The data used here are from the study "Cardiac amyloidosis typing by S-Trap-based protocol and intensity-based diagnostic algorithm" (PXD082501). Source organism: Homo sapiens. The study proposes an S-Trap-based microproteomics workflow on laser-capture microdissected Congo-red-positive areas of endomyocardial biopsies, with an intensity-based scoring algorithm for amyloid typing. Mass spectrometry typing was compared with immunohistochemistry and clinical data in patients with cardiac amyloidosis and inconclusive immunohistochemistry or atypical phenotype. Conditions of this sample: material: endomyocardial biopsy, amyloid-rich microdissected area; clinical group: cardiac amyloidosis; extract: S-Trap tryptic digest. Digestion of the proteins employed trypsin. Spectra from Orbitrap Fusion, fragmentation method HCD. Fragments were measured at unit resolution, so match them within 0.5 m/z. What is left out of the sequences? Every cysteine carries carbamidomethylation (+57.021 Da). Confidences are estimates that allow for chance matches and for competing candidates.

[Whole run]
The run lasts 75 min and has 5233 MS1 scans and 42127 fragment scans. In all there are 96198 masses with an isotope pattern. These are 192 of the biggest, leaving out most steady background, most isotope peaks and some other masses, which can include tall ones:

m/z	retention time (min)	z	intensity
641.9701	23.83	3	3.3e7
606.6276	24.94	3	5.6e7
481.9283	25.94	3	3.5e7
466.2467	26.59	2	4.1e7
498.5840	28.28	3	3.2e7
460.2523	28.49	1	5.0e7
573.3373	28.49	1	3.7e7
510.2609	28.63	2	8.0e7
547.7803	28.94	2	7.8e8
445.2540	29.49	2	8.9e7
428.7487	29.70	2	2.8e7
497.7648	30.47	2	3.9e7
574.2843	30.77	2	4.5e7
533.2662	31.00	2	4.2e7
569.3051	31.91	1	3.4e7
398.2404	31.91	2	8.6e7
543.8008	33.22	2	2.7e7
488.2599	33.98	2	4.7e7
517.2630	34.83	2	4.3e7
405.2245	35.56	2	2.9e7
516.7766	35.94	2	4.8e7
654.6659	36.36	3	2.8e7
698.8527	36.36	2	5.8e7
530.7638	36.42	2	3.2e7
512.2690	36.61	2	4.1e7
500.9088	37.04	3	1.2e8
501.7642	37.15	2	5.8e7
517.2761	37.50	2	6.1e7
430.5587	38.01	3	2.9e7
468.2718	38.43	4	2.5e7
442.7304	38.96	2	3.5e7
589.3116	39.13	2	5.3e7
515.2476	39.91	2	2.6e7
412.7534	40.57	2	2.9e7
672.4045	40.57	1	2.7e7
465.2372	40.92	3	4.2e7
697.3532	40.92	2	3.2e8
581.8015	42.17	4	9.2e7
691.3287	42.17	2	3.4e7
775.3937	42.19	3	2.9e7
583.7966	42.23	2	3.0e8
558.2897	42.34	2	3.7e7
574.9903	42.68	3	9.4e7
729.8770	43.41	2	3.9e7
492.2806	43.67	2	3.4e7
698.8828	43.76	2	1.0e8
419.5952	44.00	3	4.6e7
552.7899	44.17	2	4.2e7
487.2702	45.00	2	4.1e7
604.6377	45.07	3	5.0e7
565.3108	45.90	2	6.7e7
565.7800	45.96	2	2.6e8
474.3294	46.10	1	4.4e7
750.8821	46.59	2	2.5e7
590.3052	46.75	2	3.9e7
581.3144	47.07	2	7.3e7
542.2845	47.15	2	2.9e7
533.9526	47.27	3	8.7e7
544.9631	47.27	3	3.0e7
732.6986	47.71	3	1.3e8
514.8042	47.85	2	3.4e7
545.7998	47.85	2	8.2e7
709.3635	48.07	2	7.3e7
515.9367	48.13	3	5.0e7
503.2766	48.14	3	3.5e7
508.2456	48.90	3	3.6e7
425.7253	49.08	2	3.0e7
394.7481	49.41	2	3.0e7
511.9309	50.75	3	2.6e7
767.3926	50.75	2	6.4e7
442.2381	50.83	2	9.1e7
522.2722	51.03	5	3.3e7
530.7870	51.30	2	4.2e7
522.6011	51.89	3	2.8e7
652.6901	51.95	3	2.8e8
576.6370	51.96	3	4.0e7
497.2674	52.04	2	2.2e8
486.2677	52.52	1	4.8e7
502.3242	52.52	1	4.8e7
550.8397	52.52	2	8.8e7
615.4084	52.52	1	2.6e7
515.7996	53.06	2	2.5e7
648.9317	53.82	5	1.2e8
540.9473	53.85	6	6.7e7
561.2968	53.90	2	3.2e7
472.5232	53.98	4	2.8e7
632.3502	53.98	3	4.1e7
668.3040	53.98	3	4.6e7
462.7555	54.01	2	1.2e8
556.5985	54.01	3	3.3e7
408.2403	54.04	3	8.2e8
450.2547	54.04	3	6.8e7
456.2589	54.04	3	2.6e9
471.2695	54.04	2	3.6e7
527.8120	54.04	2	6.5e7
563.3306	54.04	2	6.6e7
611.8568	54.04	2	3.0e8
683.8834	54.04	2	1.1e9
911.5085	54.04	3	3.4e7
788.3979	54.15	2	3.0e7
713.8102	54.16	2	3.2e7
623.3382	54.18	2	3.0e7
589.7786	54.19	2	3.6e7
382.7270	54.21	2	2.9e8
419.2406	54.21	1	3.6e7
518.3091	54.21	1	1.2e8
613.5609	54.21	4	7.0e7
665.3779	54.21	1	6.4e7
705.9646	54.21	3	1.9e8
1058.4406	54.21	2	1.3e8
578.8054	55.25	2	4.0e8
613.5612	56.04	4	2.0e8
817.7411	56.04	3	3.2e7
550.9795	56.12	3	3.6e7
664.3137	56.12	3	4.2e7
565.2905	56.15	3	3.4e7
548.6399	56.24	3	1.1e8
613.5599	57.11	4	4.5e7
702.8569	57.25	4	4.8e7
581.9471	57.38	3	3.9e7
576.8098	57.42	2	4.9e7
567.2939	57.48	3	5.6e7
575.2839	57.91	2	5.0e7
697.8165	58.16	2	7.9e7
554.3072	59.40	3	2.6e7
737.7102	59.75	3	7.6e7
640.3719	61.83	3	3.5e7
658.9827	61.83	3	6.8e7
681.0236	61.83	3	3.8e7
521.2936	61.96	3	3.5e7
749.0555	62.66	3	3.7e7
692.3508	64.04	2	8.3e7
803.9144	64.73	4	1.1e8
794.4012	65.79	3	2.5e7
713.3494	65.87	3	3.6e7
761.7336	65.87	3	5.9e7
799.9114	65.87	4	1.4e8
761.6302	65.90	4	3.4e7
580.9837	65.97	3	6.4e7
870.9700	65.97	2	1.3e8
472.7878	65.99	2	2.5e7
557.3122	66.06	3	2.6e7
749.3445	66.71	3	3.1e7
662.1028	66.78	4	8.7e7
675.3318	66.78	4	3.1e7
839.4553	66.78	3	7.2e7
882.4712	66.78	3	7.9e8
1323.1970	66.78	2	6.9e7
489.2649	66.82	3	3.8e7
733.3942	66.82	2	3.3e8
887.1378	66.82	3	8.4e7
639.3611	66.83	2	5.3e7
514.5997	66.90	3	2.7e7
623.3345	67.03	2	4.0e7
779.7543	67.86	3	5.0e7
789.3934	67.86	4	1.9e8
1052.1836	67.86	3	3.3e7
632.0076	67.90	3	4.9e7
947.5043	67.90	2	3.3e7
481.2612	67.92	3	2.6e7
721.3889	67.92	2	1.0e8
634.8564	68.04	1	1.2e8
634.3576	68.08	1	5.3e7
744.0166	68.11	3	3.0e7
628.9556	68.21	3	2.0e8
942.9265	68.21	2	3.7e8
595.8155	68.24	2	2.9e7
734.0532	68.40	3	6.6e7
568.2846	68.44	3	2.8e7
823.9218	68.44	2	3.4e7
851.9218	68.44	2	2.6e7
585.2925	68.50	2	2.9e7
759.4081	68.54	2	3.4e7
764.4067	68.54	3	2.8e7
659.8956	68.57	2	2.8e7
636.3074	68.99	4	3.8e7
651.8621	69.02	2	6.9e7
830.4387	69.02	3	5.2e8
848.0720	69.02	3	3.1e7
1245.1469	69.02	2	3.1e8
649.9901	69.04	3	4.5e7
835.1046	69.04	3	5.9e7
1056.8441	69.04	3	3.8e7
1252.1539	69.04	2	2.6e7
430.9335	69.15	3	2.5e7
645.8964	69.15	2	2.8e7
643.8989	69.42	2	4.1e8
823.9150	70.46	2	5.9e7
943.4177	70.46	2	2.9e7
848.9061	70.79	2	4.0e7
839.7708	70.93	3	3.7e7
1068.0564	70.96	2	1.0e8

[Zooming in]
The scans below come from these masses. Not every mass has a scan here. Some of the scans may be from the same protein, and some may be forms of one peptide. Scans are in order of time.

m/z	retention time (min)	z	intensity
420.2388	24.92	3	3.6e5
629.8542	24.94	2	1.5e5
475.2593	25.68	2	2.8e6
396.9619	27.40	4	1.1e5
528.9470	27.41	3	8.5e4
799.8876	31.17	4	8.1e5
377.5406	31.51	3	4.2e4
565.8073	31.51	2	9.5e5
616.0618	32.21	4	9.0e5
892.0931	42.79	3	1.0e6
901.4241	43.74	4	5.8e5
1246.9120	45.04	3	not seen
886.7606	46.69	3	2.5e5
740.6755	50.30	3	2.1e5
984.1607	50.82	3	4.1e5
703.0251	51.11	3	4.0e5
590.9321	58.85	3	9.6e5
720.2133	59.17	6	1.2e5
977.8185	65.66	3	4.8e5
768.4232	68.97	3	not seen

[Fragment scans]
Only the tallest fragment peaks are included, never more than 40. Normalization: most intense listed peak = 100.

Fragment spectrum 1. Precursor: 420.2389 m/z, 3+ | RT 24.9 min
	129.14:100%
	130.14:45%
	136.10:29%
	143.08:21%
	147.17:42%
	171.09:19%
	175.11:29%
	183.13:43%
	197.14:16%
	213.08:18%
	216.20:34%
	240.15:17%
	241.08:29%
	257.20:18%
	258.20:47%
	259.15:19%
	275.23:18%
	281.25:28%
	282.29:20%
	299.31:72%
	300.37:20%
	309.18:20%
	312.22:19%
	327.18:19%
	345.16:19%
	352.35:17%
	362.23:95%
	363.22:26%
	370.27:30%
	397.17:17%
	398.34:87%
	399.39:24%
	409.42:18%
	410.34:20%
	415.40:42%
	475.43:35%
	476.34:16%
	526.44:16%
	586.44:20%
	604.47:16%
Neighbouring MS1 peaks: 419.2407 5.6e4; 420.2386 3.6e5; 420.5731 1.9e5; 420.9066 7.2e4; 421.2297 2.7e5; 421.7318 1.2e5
Suggested sequence: KAVVQEEISQK, probability 99%
Source protein: Titin (TTN, Q8WZ42)
Peak assignments:
129.14,y1-H2O
362.23,y3
398.34,b4
299.31,b3
183.13,b2-NH3
147.17,y1
475.43,y4
281.25,b3-H2O
363.22,y3 M+1
399.39,b4 M+1
275.23,y2
257.20,y2-H2O
526.44,b5
604.47,y5

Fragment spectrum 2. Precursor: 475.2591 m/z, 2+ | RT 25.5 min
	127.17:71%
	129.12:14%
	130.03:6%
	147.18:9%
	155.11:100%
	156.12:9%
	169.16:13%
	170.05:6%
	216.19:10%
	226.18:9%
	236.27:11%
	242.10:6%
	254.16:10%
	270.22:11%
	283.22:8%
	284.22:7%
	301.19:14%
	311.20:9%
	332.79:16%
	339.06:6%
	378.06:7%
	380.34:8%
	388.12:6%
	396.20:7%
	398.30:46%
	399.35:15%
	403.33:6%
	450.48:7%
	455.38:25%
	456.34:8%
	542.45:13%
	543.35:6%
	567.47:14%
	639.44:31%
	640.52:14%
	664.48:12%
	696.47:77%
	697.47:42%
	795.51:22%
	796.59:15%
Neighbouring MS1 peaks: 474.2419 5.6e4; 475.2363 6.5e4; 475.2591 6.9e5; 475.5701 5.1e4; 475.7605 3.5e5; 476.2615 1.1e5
Suggested sequence: GPVGPSGPPGK, probability 99%
Source protein: Collagen alpha-1(III) chain (COL3A1, P02461)
Peak assignments:
155.11,b2
696.47,y8
127.17,a2
398.30,y4
697.47,y8 M+1
639.44,y7
455.38,y5
795.51,y9
399.35,y4 M+1
796.59,y9 M+1
301.19,y3
129.12,y1-H2O
640.52,y7 M+1
542.45,y6
236.27,b3-H2O
254.16,b3
311.20,b4
147.18,y1
226.18,a3
380.34,y4-H2O or a5
456.34,y5 M+1
283.22,a4 or y3-H2O
543.35,y6 M+1

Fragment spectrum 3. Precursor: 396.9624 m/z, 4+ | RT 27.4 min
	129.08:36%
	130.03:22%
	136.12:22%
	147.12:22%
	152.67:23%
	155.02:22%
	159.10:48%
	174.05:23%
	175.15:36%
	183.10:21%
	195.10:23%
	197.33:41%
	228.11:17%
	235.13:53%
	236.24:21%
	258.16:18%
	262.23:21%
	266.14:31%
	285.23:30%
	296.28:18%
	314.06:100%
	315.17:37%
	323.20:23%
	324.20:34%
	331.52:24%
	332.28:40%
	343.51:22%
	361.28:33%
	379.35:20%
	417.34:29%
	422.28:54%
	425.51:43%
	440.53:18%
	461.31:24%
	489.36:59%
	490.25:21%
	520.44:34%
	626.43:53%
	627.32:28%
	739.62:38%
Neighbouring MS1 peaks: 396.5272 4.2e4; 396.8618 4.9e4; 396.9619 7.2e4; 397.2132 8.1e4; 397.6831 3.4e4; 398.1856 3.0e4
Suggested sequence: HPPEASVQIHQVSR, probability 99%
Source protein: Latent-transforming growth factor beta-binding protein 1 (LTBP1, Q14766)
Peak assignments:
489.36,y4
626.43,y5
235.13,b2
332.28,b3
739.62,y6
175.15,y1
361.28,y3
461.31,b4
323.20,y8+++
490.25,y4 M+1
262.23,y2

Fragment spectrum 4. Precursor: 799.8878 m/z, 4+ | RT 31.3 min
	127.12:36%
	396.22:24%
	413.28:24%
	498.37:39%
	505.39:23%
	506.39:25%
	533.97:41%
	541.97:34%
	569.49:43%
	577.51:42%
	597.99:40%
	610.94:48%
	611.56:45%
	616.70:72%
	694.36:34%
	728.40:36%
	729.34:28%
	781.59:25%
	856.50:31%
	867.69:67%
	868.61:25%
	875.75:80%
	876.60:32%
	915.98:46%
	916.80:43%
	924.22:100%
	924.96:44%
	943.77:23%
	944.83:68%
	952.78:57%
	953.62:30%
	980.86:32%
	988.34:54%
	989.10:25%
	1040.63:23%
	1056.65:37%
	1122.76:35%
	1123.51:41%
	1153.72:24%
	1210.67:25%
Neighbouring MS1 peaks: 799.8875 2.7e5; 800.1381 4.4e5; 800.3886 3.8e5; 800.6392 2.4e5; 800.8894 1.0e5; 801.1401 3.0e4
Suggested sequence: none found

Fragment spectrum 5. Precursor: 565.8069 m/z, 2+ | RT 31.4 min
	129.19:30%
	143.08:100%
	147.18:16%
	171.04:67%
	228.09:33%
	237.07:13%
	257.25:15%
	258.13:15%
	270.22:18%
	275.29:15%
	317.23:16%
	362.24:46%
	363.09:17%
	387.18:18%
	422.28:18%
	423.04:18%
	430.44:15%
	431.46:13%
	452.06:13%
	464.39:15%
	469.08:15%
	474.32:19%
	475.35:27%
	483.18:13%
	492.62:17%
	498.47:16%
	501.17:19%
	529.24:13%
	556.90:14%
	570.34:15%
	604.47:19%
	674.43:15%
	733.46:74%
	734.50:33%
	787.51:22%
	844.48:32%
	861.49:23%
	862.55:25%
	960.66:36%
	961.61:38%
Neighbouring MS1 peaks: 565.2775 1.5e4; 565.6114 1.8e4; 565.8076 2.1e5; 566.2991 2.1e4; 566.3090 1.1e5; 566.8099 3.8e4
Relative to scan 1, the neutral mass is about 128.10 Da lighter. Recurring here: that scan's y1, y2, y3, y4 and y5. Moved by the same mass: scan 1's b3 to 171.04 (b2 here), b4 to 270.22 (b3 here).
Suggested sequence: AVVQEEISQK, probability 99%
Source protein: Titin (TTN, Q8WZ42)
Peak assignments:
143.08,a2
733.46,y6
171.04,b2
362.24,y3
960.66,y8
734.50,y6 M+1
844.48,y7-NH3
129.19,y1-H2O
475.35,y4
861.49,y7
604.47,y5
270.22,b3
147.18,y1
275.29,y2
258.13,y2-NH3
257.25,y2-H2O
556.90,parent-H2O++

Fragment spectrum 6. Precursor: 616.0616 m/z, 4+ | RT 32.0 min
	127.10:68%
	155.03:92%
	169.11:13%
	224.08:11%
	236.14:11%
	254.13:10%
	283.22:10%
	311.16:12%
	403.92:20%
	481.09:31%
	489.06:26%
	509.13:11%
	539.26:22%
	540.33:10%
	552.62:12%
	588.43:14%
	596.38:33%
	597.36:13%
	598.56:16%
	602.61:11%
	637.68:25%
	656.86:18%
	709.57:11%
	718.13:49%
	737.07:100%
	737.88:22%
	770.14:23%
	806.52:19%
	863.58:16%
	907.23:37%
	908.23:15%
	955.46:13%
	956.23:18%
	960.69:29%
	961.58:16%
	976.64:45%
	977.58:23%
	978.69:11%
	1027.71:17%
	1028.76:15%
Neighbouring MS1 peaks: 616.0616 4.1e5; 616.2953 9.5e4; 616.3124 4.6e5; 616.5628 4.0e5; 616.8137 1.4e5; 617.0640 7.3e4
Suggested sequence: GPVGPSGPPGKDGTSGHP(+15.99)GPIGPP(+15.99)GPR, probability 25%; or GPVGPSGPP(+15.99)GKDGTSGHPGPIGPP(+15.99)GPR, probability 10%
Source protein: Collagen alpha-1(III) chain (COL3A1, P02461), if the peptide is right
Peak assignments under the best match:
737.07,y24+++
155.03,b2
127.10,a2
718.13,y23+++
976.64,y10
907.23,y19++
596.38,y6
489.06,y10++
637.68,y20+++ or b15-H2O++
770.14,y25+++
977.58,y10 M+1
539.26,y5
403.92,y8++
806.52,y8
1027.71,y22++
863.58,y9
955.46,y20++
597.36,y6 M+1
311.16,b4
236.14,b3-H2O
709.57,y7
254.13,b3
540.33,y5 M+1

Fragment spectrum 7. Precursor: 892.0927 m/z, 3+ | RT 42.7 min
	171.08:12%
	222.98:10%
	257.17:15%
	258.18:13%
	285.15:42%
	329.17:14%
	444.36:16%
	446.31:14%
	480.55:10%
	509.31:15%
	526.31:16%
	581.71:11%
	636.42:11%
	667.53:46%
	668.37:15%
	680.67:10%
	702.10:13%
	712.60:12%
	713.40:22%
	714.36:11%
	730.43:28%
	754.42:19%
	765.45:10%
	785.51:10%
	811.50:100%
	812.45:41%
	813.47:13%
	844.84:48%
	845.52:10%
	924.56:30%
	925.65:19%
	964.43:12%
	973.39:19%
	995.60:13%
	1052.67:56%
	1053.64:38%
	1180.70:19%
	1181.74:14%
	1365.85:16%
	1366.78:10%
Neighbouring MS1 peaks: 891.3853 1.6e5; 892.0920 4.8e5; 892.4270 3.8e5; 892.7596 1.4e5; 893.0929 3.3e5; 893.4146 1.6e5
Suggested sequence: GFP(+15.99)GNP(+15.99)GAP(+15.99)GSPGPAGQQGAIGSP(+15.99)GPAGPR, probability 30%; or GFP(+15.99)GNP(+15.99)GAPGSP(+15.99)GPAGQQGAIGSP(+15.99)GPAGPR, probability 5%
Source protein: Collagen alpha-1(III) chain (COL3A1, P02461), if the peptide is right
Peak assignments under the best match:
811.50,y9
1052.67,y12
844.84,y19++
667.53,y7
812.45,y9 M+1
1053.64,y12 M+1
924.56,y10
730.43,b8
713.40,b8-NH3
754.42,y8
925.65,y10 M+1
973.39,y22++
1180.70,y13
1365.85,y15
668.37,y7 M+1
1181.74,y13 M+1
329.17,y3
995.60,y11
714.36,b8-NH3 M+1

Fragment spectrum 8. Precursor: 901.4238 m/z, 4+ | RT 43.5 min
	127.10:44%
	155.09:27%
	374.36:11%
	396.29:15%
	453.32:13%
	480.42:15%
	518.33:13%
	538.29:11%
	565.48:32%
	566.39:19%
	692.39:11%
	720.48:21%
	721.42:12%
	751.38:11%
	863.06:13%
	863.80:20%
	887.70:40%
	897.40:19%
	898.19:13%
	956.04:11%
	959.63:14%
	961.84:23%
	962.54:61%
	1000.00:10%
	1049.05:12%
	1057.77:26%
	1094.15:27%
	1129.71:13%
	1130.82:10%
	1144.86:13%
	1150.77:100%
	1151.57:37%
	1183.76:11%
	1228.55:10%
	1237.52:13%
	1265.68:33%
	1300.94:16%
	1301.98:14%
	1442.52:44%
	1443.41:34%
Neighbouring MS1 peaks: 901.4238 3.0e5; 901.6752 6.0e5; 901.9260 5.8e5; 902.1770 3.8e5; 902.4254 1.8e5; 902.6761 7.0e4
Suggested sequence: GPP(+15.99)GPQGLP(+15.99)GLAGTAGEP(+15.99)GRDGNP(+15.99)GSDGLP(+15.99)GRDGSP(+15.99)GGK, probability 35%
Source protein: Collagen alpha-1(III) chain (COL3A1, P02461), if the peptide is right
Peak assignments:
1150.77,y24++
127.10,a2
1442.52,y31++
565.48,y12++
155.09,b2
1057.77,y22++
720.48,b8
897.40,parent-H2O++++
1300.94,y28++
480.42,y10++
959.63,y10
518.33,y6
1129.71,y12
1237.52,b27++
721.42,b8 M+1
374.36,y4
751.38,y16++
692.39,a8
1130.82,y12 M+1

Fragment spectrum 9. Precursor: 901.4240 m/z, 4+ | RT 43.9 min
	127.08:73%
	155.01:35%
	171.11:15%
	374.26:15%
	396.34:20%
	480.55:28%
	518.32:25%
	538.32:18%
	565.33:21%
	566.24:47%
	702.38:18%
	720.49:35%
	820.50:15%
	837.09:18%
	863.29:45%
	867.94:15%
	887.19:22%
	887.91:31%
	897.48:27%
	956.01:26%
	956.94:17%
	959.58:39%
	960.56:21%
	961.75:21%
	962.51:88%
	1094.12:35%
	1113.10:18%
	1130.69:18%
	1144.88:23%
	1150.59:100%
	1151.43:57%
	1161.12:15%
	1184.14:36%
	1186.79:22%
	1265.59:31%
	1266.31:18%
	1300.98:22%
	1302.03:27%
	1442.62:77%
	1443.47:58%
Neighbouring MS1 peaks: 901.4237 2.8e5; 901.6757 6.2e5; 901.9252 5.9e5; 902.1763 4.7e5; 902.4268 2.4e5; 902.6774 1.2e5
Suggested sequence: GPP(+15.99)GPQGLP(+15.99)GLAGTAGEP(+15.99)GRDGNP(+15.99)GSDGLP(+15.99)GRDGSP(+15.99)GGK, probability 35%
Source protein: Collagen alpha-1(III) chain (COL3A1, P02461), if the peptide is right
Peak assignments:
1150.59,y24++ or y37+++
1442.62,y31++
127.08,a2
959.58,y10
155.01,b2
720.49,b8
480.55,y10++
956.01,y31-H2O+++
518.32,y6
1300.98,y28++
565.33,y12++
960.56,y10 M+1
1266.31,b28++
837.09,y18++
702.38,b8-H2O
374.26,y4

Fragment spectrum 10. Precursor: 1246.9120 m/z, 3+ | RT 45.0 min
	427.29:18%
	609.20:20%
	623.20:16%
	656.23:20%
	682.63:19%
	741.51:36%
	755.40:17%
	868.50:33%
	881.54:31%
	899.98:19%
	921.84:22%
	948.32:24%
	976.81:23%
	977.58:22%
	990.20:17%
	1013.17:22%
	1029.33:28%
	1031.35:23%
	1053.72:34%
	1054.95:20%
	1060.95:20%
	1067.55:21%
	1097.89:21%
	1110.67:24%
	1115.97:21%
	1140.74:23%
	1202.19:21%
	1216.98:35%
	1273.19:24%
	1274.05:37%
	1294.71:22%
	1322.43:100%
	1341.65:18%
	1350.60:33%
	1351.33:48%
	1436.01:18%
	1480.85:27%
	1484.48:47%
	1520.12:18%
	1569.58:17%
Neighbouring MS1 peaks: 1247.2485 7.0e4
Suggested sequence: none found

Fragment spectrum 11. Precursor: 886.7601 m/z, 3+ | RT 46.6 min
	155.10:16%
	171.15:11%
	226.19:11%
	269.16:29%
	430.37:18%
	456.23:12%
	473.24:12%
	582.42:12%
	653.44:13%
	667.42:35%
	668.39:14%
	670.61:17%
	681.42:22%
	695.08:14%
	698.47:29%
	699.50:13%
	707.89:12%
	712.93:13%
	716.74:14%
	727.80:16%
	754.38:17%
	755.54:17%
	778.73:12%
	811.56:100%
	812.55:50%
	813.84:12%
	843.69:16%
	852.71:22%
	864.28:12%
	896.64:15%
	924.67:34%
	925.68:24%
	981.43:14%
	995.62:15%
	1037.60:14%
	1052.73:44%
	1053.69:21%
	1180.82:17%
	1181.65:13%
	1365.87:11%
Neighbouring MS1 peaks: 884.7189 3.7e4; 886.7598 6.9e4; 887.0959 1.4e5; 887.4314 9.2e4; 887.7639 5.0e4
Suggested sequence: GFPGNPGAP(+15.99)GSP(+15.99)GPAGQQGAIGSP(+15.99)GPAGPR, probability 30%
Source protein: Collagen alpha-1(III) chain (COL3A1, P02461), if the peptide is right
Peak assignments:
811.56,y9 or b9
1052.73,y12
667.42,y7
698.47,b8
852.71,y19++
681.42,b8-NH3
1053.69,y12 M+1
1180.82,y13
754.38,y8
843.69,y19-H2O++
995.62,y11
668.39,y7 M+1
981.43,y22++
699.50,b8 M+1
1181.65,y13 M+1
456.23,b5-NH3
473.24,b5
1365.87,y15

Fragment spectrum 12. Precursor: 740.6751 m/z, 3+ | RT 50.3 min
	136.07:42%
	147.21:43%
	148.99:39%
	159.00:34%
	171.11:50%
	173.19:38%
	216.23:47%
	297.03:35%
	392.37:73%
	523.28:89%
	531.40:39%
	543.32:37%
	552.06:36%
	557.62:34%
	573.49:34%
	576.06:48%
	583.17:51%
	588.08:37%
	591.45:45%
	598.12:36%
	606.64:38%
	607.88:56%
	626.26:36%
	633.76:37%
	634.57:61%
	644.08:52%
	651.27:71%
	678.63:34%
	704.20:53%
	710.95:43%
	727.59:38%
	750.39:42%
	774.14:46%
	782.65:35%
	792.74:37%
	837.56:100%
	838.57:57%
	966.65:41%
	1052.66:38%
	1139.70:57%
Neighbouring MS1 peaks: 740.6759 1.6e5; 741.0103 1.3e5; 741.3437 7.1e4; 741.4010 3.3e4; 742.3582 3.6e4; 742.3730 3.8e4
Suggested sequence: TSGDTSLQGSFSSQSVQMSASK, probability 90%
Source protein: Titin (TTN, Q8WZ42)
Peak assignments:
837.56,y8
523.28,y5
392.37,y4
651.27,y6
838.57,y8 M+1
1139.70,y11
644.08,y12++
576.06,b12-H2O++
147.21,y1
750.39,y7
1052.66,y10

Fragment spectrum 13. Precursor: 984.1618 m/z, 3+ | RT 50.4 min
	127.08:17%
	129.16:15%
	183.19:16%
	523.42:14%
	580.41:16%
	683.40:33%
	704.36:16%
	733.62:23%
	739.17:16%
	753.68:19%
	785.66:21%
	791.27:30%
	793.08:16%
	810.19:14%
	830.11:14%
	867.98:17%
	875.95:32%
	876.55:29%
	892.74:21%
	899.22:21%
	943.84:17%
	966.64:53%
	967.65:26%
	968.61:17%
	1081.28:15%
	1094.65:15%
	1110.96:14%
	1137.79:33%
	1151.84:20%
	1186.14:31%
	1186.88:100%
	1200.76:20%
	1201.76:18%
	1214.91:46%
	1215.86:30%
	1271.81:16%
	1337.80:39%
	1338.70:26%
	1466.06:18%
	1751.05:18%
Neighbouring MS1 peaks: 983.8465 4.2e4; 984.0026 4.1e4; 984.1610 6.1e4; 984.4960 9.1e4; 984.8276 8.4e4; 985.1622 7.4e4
Suggested sequence: GPTGPIGPP(+15.99)GPAGQP(+15.99)GDKGEGGAP(+15.99)GLP(+15.99)GIAGPR, probability 35%
Source protein: Collagen alpha-1(III) chain (COL3A1, P02461), if the peptide is right
Peak assignments:
966.64,y10
1214.91,y27++
1337.80,y15
683.40,y7
1137.79,y25++
875.95,y19++
1186.14,y26++
791.27,y17++ or y26+++
1338.70,y15 M+1
967.65,y10 M+1
733.62,y16++
899.22,y30+++
1200.76,b14
1151.84,y13
1201.76,b14 M+1
1751.05,y19
1466.06,y16
580.41,b7
1081.28,y24++
1094.65,y12
523.42,b6
810.19,y27+++

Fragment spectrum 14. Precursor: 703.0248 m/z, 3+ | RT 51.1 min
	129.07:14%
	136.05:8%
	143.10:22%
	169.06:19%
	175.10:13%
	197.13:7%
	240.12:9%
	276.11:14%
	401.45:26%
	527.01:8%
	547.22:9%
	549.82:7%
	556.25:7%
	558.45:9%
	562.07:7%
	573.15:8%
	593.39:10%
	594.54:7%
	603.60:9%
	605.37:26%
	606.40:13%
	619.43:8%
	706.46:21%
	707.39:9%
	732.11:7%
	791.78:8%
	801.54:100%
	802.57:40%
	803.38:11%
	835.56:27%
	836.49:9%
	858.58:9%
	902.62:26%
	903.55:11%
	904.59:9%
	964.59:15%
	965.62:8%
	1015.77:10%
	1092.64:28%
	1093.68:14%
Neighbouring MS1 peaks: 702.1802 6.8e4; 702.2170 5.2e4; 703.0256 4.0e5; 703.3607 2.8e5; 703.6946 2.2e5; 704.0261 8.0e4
Suggested sequence: AYK(+14.02)SELEEQLTPVAEETR, probability 80%; or AYKSE(+14.02)LEEQLTPVAEETR, probability 10%
Source protein: Apolipoprotein E (APOE, P02649)
Peak assignments under the best match:
801.54,y7
802.57,y7 M+1
1092.64,b9
835.56,b7
902.62,y8
401.45,y7++
605.37,y5
706.46,b6
964.59,b8
1093.68,b9 M+1
606.40,y5 M+1
175.10,y1
903.55,y8 M+1
1015.77,y9
593.39,b5
603.60,b10++
547.22,b9++
707.39,b6 M+1
836.49,b7 M+1
136.05,immonium Y
965.62,b8 M+1

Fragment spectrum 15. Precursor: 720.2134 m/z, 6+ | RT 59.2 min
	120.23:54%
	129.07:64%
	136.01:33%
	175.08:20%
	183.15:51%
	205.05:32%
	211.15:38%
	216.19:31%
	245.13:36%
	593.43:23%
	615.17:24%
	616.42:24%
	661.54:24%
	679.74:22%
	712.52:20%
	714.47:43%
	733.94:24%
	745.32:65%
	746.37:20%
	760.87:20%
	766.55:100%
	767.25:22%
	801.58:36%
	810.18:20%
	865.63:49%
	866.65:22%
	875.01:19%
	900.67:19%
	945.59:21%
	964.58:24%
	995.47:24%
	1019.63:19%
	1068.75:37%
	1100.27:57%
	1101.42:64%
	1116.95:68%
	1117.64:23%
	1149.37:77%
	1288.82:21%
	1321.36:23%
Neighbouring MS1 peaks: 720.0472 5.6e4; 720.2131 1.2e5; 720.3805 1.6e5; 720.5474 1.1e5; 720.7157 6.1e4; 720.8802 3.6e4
Suggested sequence: FGVSKPLESAPIIAEHPFVPPSAPTRPEVYHVSANAM(+15.99)SIR as its M+1 isotope, probability 85%
Source protein: Titin (TTN, Q8WZ42)
Peak assignments:
766.55,y21+++
1101.42,y10
1100.27,y20++
120.23,immonium F
865.63,y8
136.01,immonium Y
205.05,b2
733.94,y20+++
964.58,y9
616.42,b6
593.43,y5
866.65,y8 M+1
945.59,b9
712.52,b7-NH3
175.08,y1

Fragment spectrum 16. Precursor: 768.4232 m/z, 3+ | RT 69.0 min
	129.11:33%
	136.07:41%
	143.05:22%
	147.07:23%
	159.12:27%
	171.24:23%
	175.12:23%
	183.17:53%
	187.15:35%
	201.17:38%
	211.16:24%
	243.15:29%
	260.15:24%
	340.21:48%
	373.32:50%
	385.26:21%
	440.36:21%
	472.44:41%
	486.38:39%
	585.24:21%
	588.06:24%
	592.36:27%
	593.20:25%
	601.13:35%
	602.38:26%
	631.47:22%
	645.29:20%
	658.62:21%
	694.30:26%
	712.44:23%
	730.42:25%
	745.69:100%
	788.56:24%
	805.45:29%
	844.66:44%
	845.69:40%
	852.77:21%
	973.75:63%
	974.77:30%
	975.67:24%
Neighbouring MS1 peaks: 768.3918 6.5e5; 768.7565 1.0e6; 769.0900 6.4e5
Suggested sequence: VSAQNTFGISDPLEVSSVVIIK, probability 99%
Source protein: Titin (TTN, Q8WZ42)
Peak assignments:
745.69,y7
973.75,y9
373.32,y3
844.66,y8
472.44,y4
187.15,b2
129.11,y1-H2O
974.77,y9 M+1
805.45,b8
243.15,y2-NH3
159.12,a2
592.36,y11++
730.42,b7-H2O or b14++
260.15,y2
147.07,y1
658.62,y6

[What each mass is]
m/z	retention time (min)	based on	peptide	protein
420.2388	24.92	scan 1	KAVVQEEISQK	TTN
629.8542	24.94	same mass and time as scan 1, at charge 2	KAVVQEEISQK	TTN
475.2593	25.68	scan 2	GPVGPSGPPGK	COL3A1
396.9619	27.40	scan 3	HPPEASVQIHQVSR	LTBP1
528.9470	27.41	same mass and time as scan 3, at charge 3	HPPEASVQIHQVSR	LTBP1
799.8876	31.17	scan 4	not assigned	-
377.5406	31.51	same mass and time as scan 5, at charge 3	AVVQEEISQK	TTN
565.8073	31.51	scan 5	AVVQEEISQK	TTN
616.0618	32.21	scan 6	GPVGPSGPPGKDGTSGHP(+15.99)GPIGPP(+15.99)GPR (only a guess)	COL3A1, if the peptide is right
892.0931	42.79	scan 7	GFP(+15.99)GNP(+15.99)GAP(+15.99)GSPGPAGQQGAIGSP(+15.99)GPAGPR (only a guess)	COL3A1, if the peptide is right
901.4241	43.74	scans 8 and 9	GPP(+15.99)GPQGLP(+15.99)GLAGTAGEP(+15.99)GRDGNP(+15.99)GSDGLP(+15.99)GRDGSP(+15.99)GGK (only a guess)	COL3A1, if the peptide is right
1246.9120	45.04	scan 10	not assigned	-
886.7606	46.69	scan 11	GFPGNPGAP(+15.99)GSP(+15.99)GPAGQQGAIGSP(+15.99)GPAGPR (only a guess)	COL3A1, if the peptide is right
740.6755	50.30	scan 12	TSGDTSLQGSFSSQSVQMSASK	TTN
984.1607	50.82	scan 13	GPTGPIGPP(+15.99)GPAGQP(+15.99)GDKGEGGAP(+15.99)GLP(+15.99)GIAGPR (only a guess)	COL3A1, if the peptide is right
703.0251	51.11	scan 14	AYK(+14.02)SELEEQLTPVAEETR (site uncertain)	APOE
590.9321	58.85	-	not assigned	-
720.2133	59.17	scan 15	FGVSKPLESAPIIAEHPFVPPSAPTRPEVYHVSANAM(+15.99)SIR as its M+1 isotope	TTN
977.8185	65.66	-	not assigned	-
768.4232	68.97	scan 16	VSAQNTFGISDPLEVSSVVIIK	TTN

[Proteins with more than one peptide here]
- Scans 1, 5, 12, 15 and 16: 5 peptides of Titin (TTN, Q8WZ42). These scans cover residues 29748-29787, 31725-31746, 33892-33902 and 34165-34186 of its 34350 residues.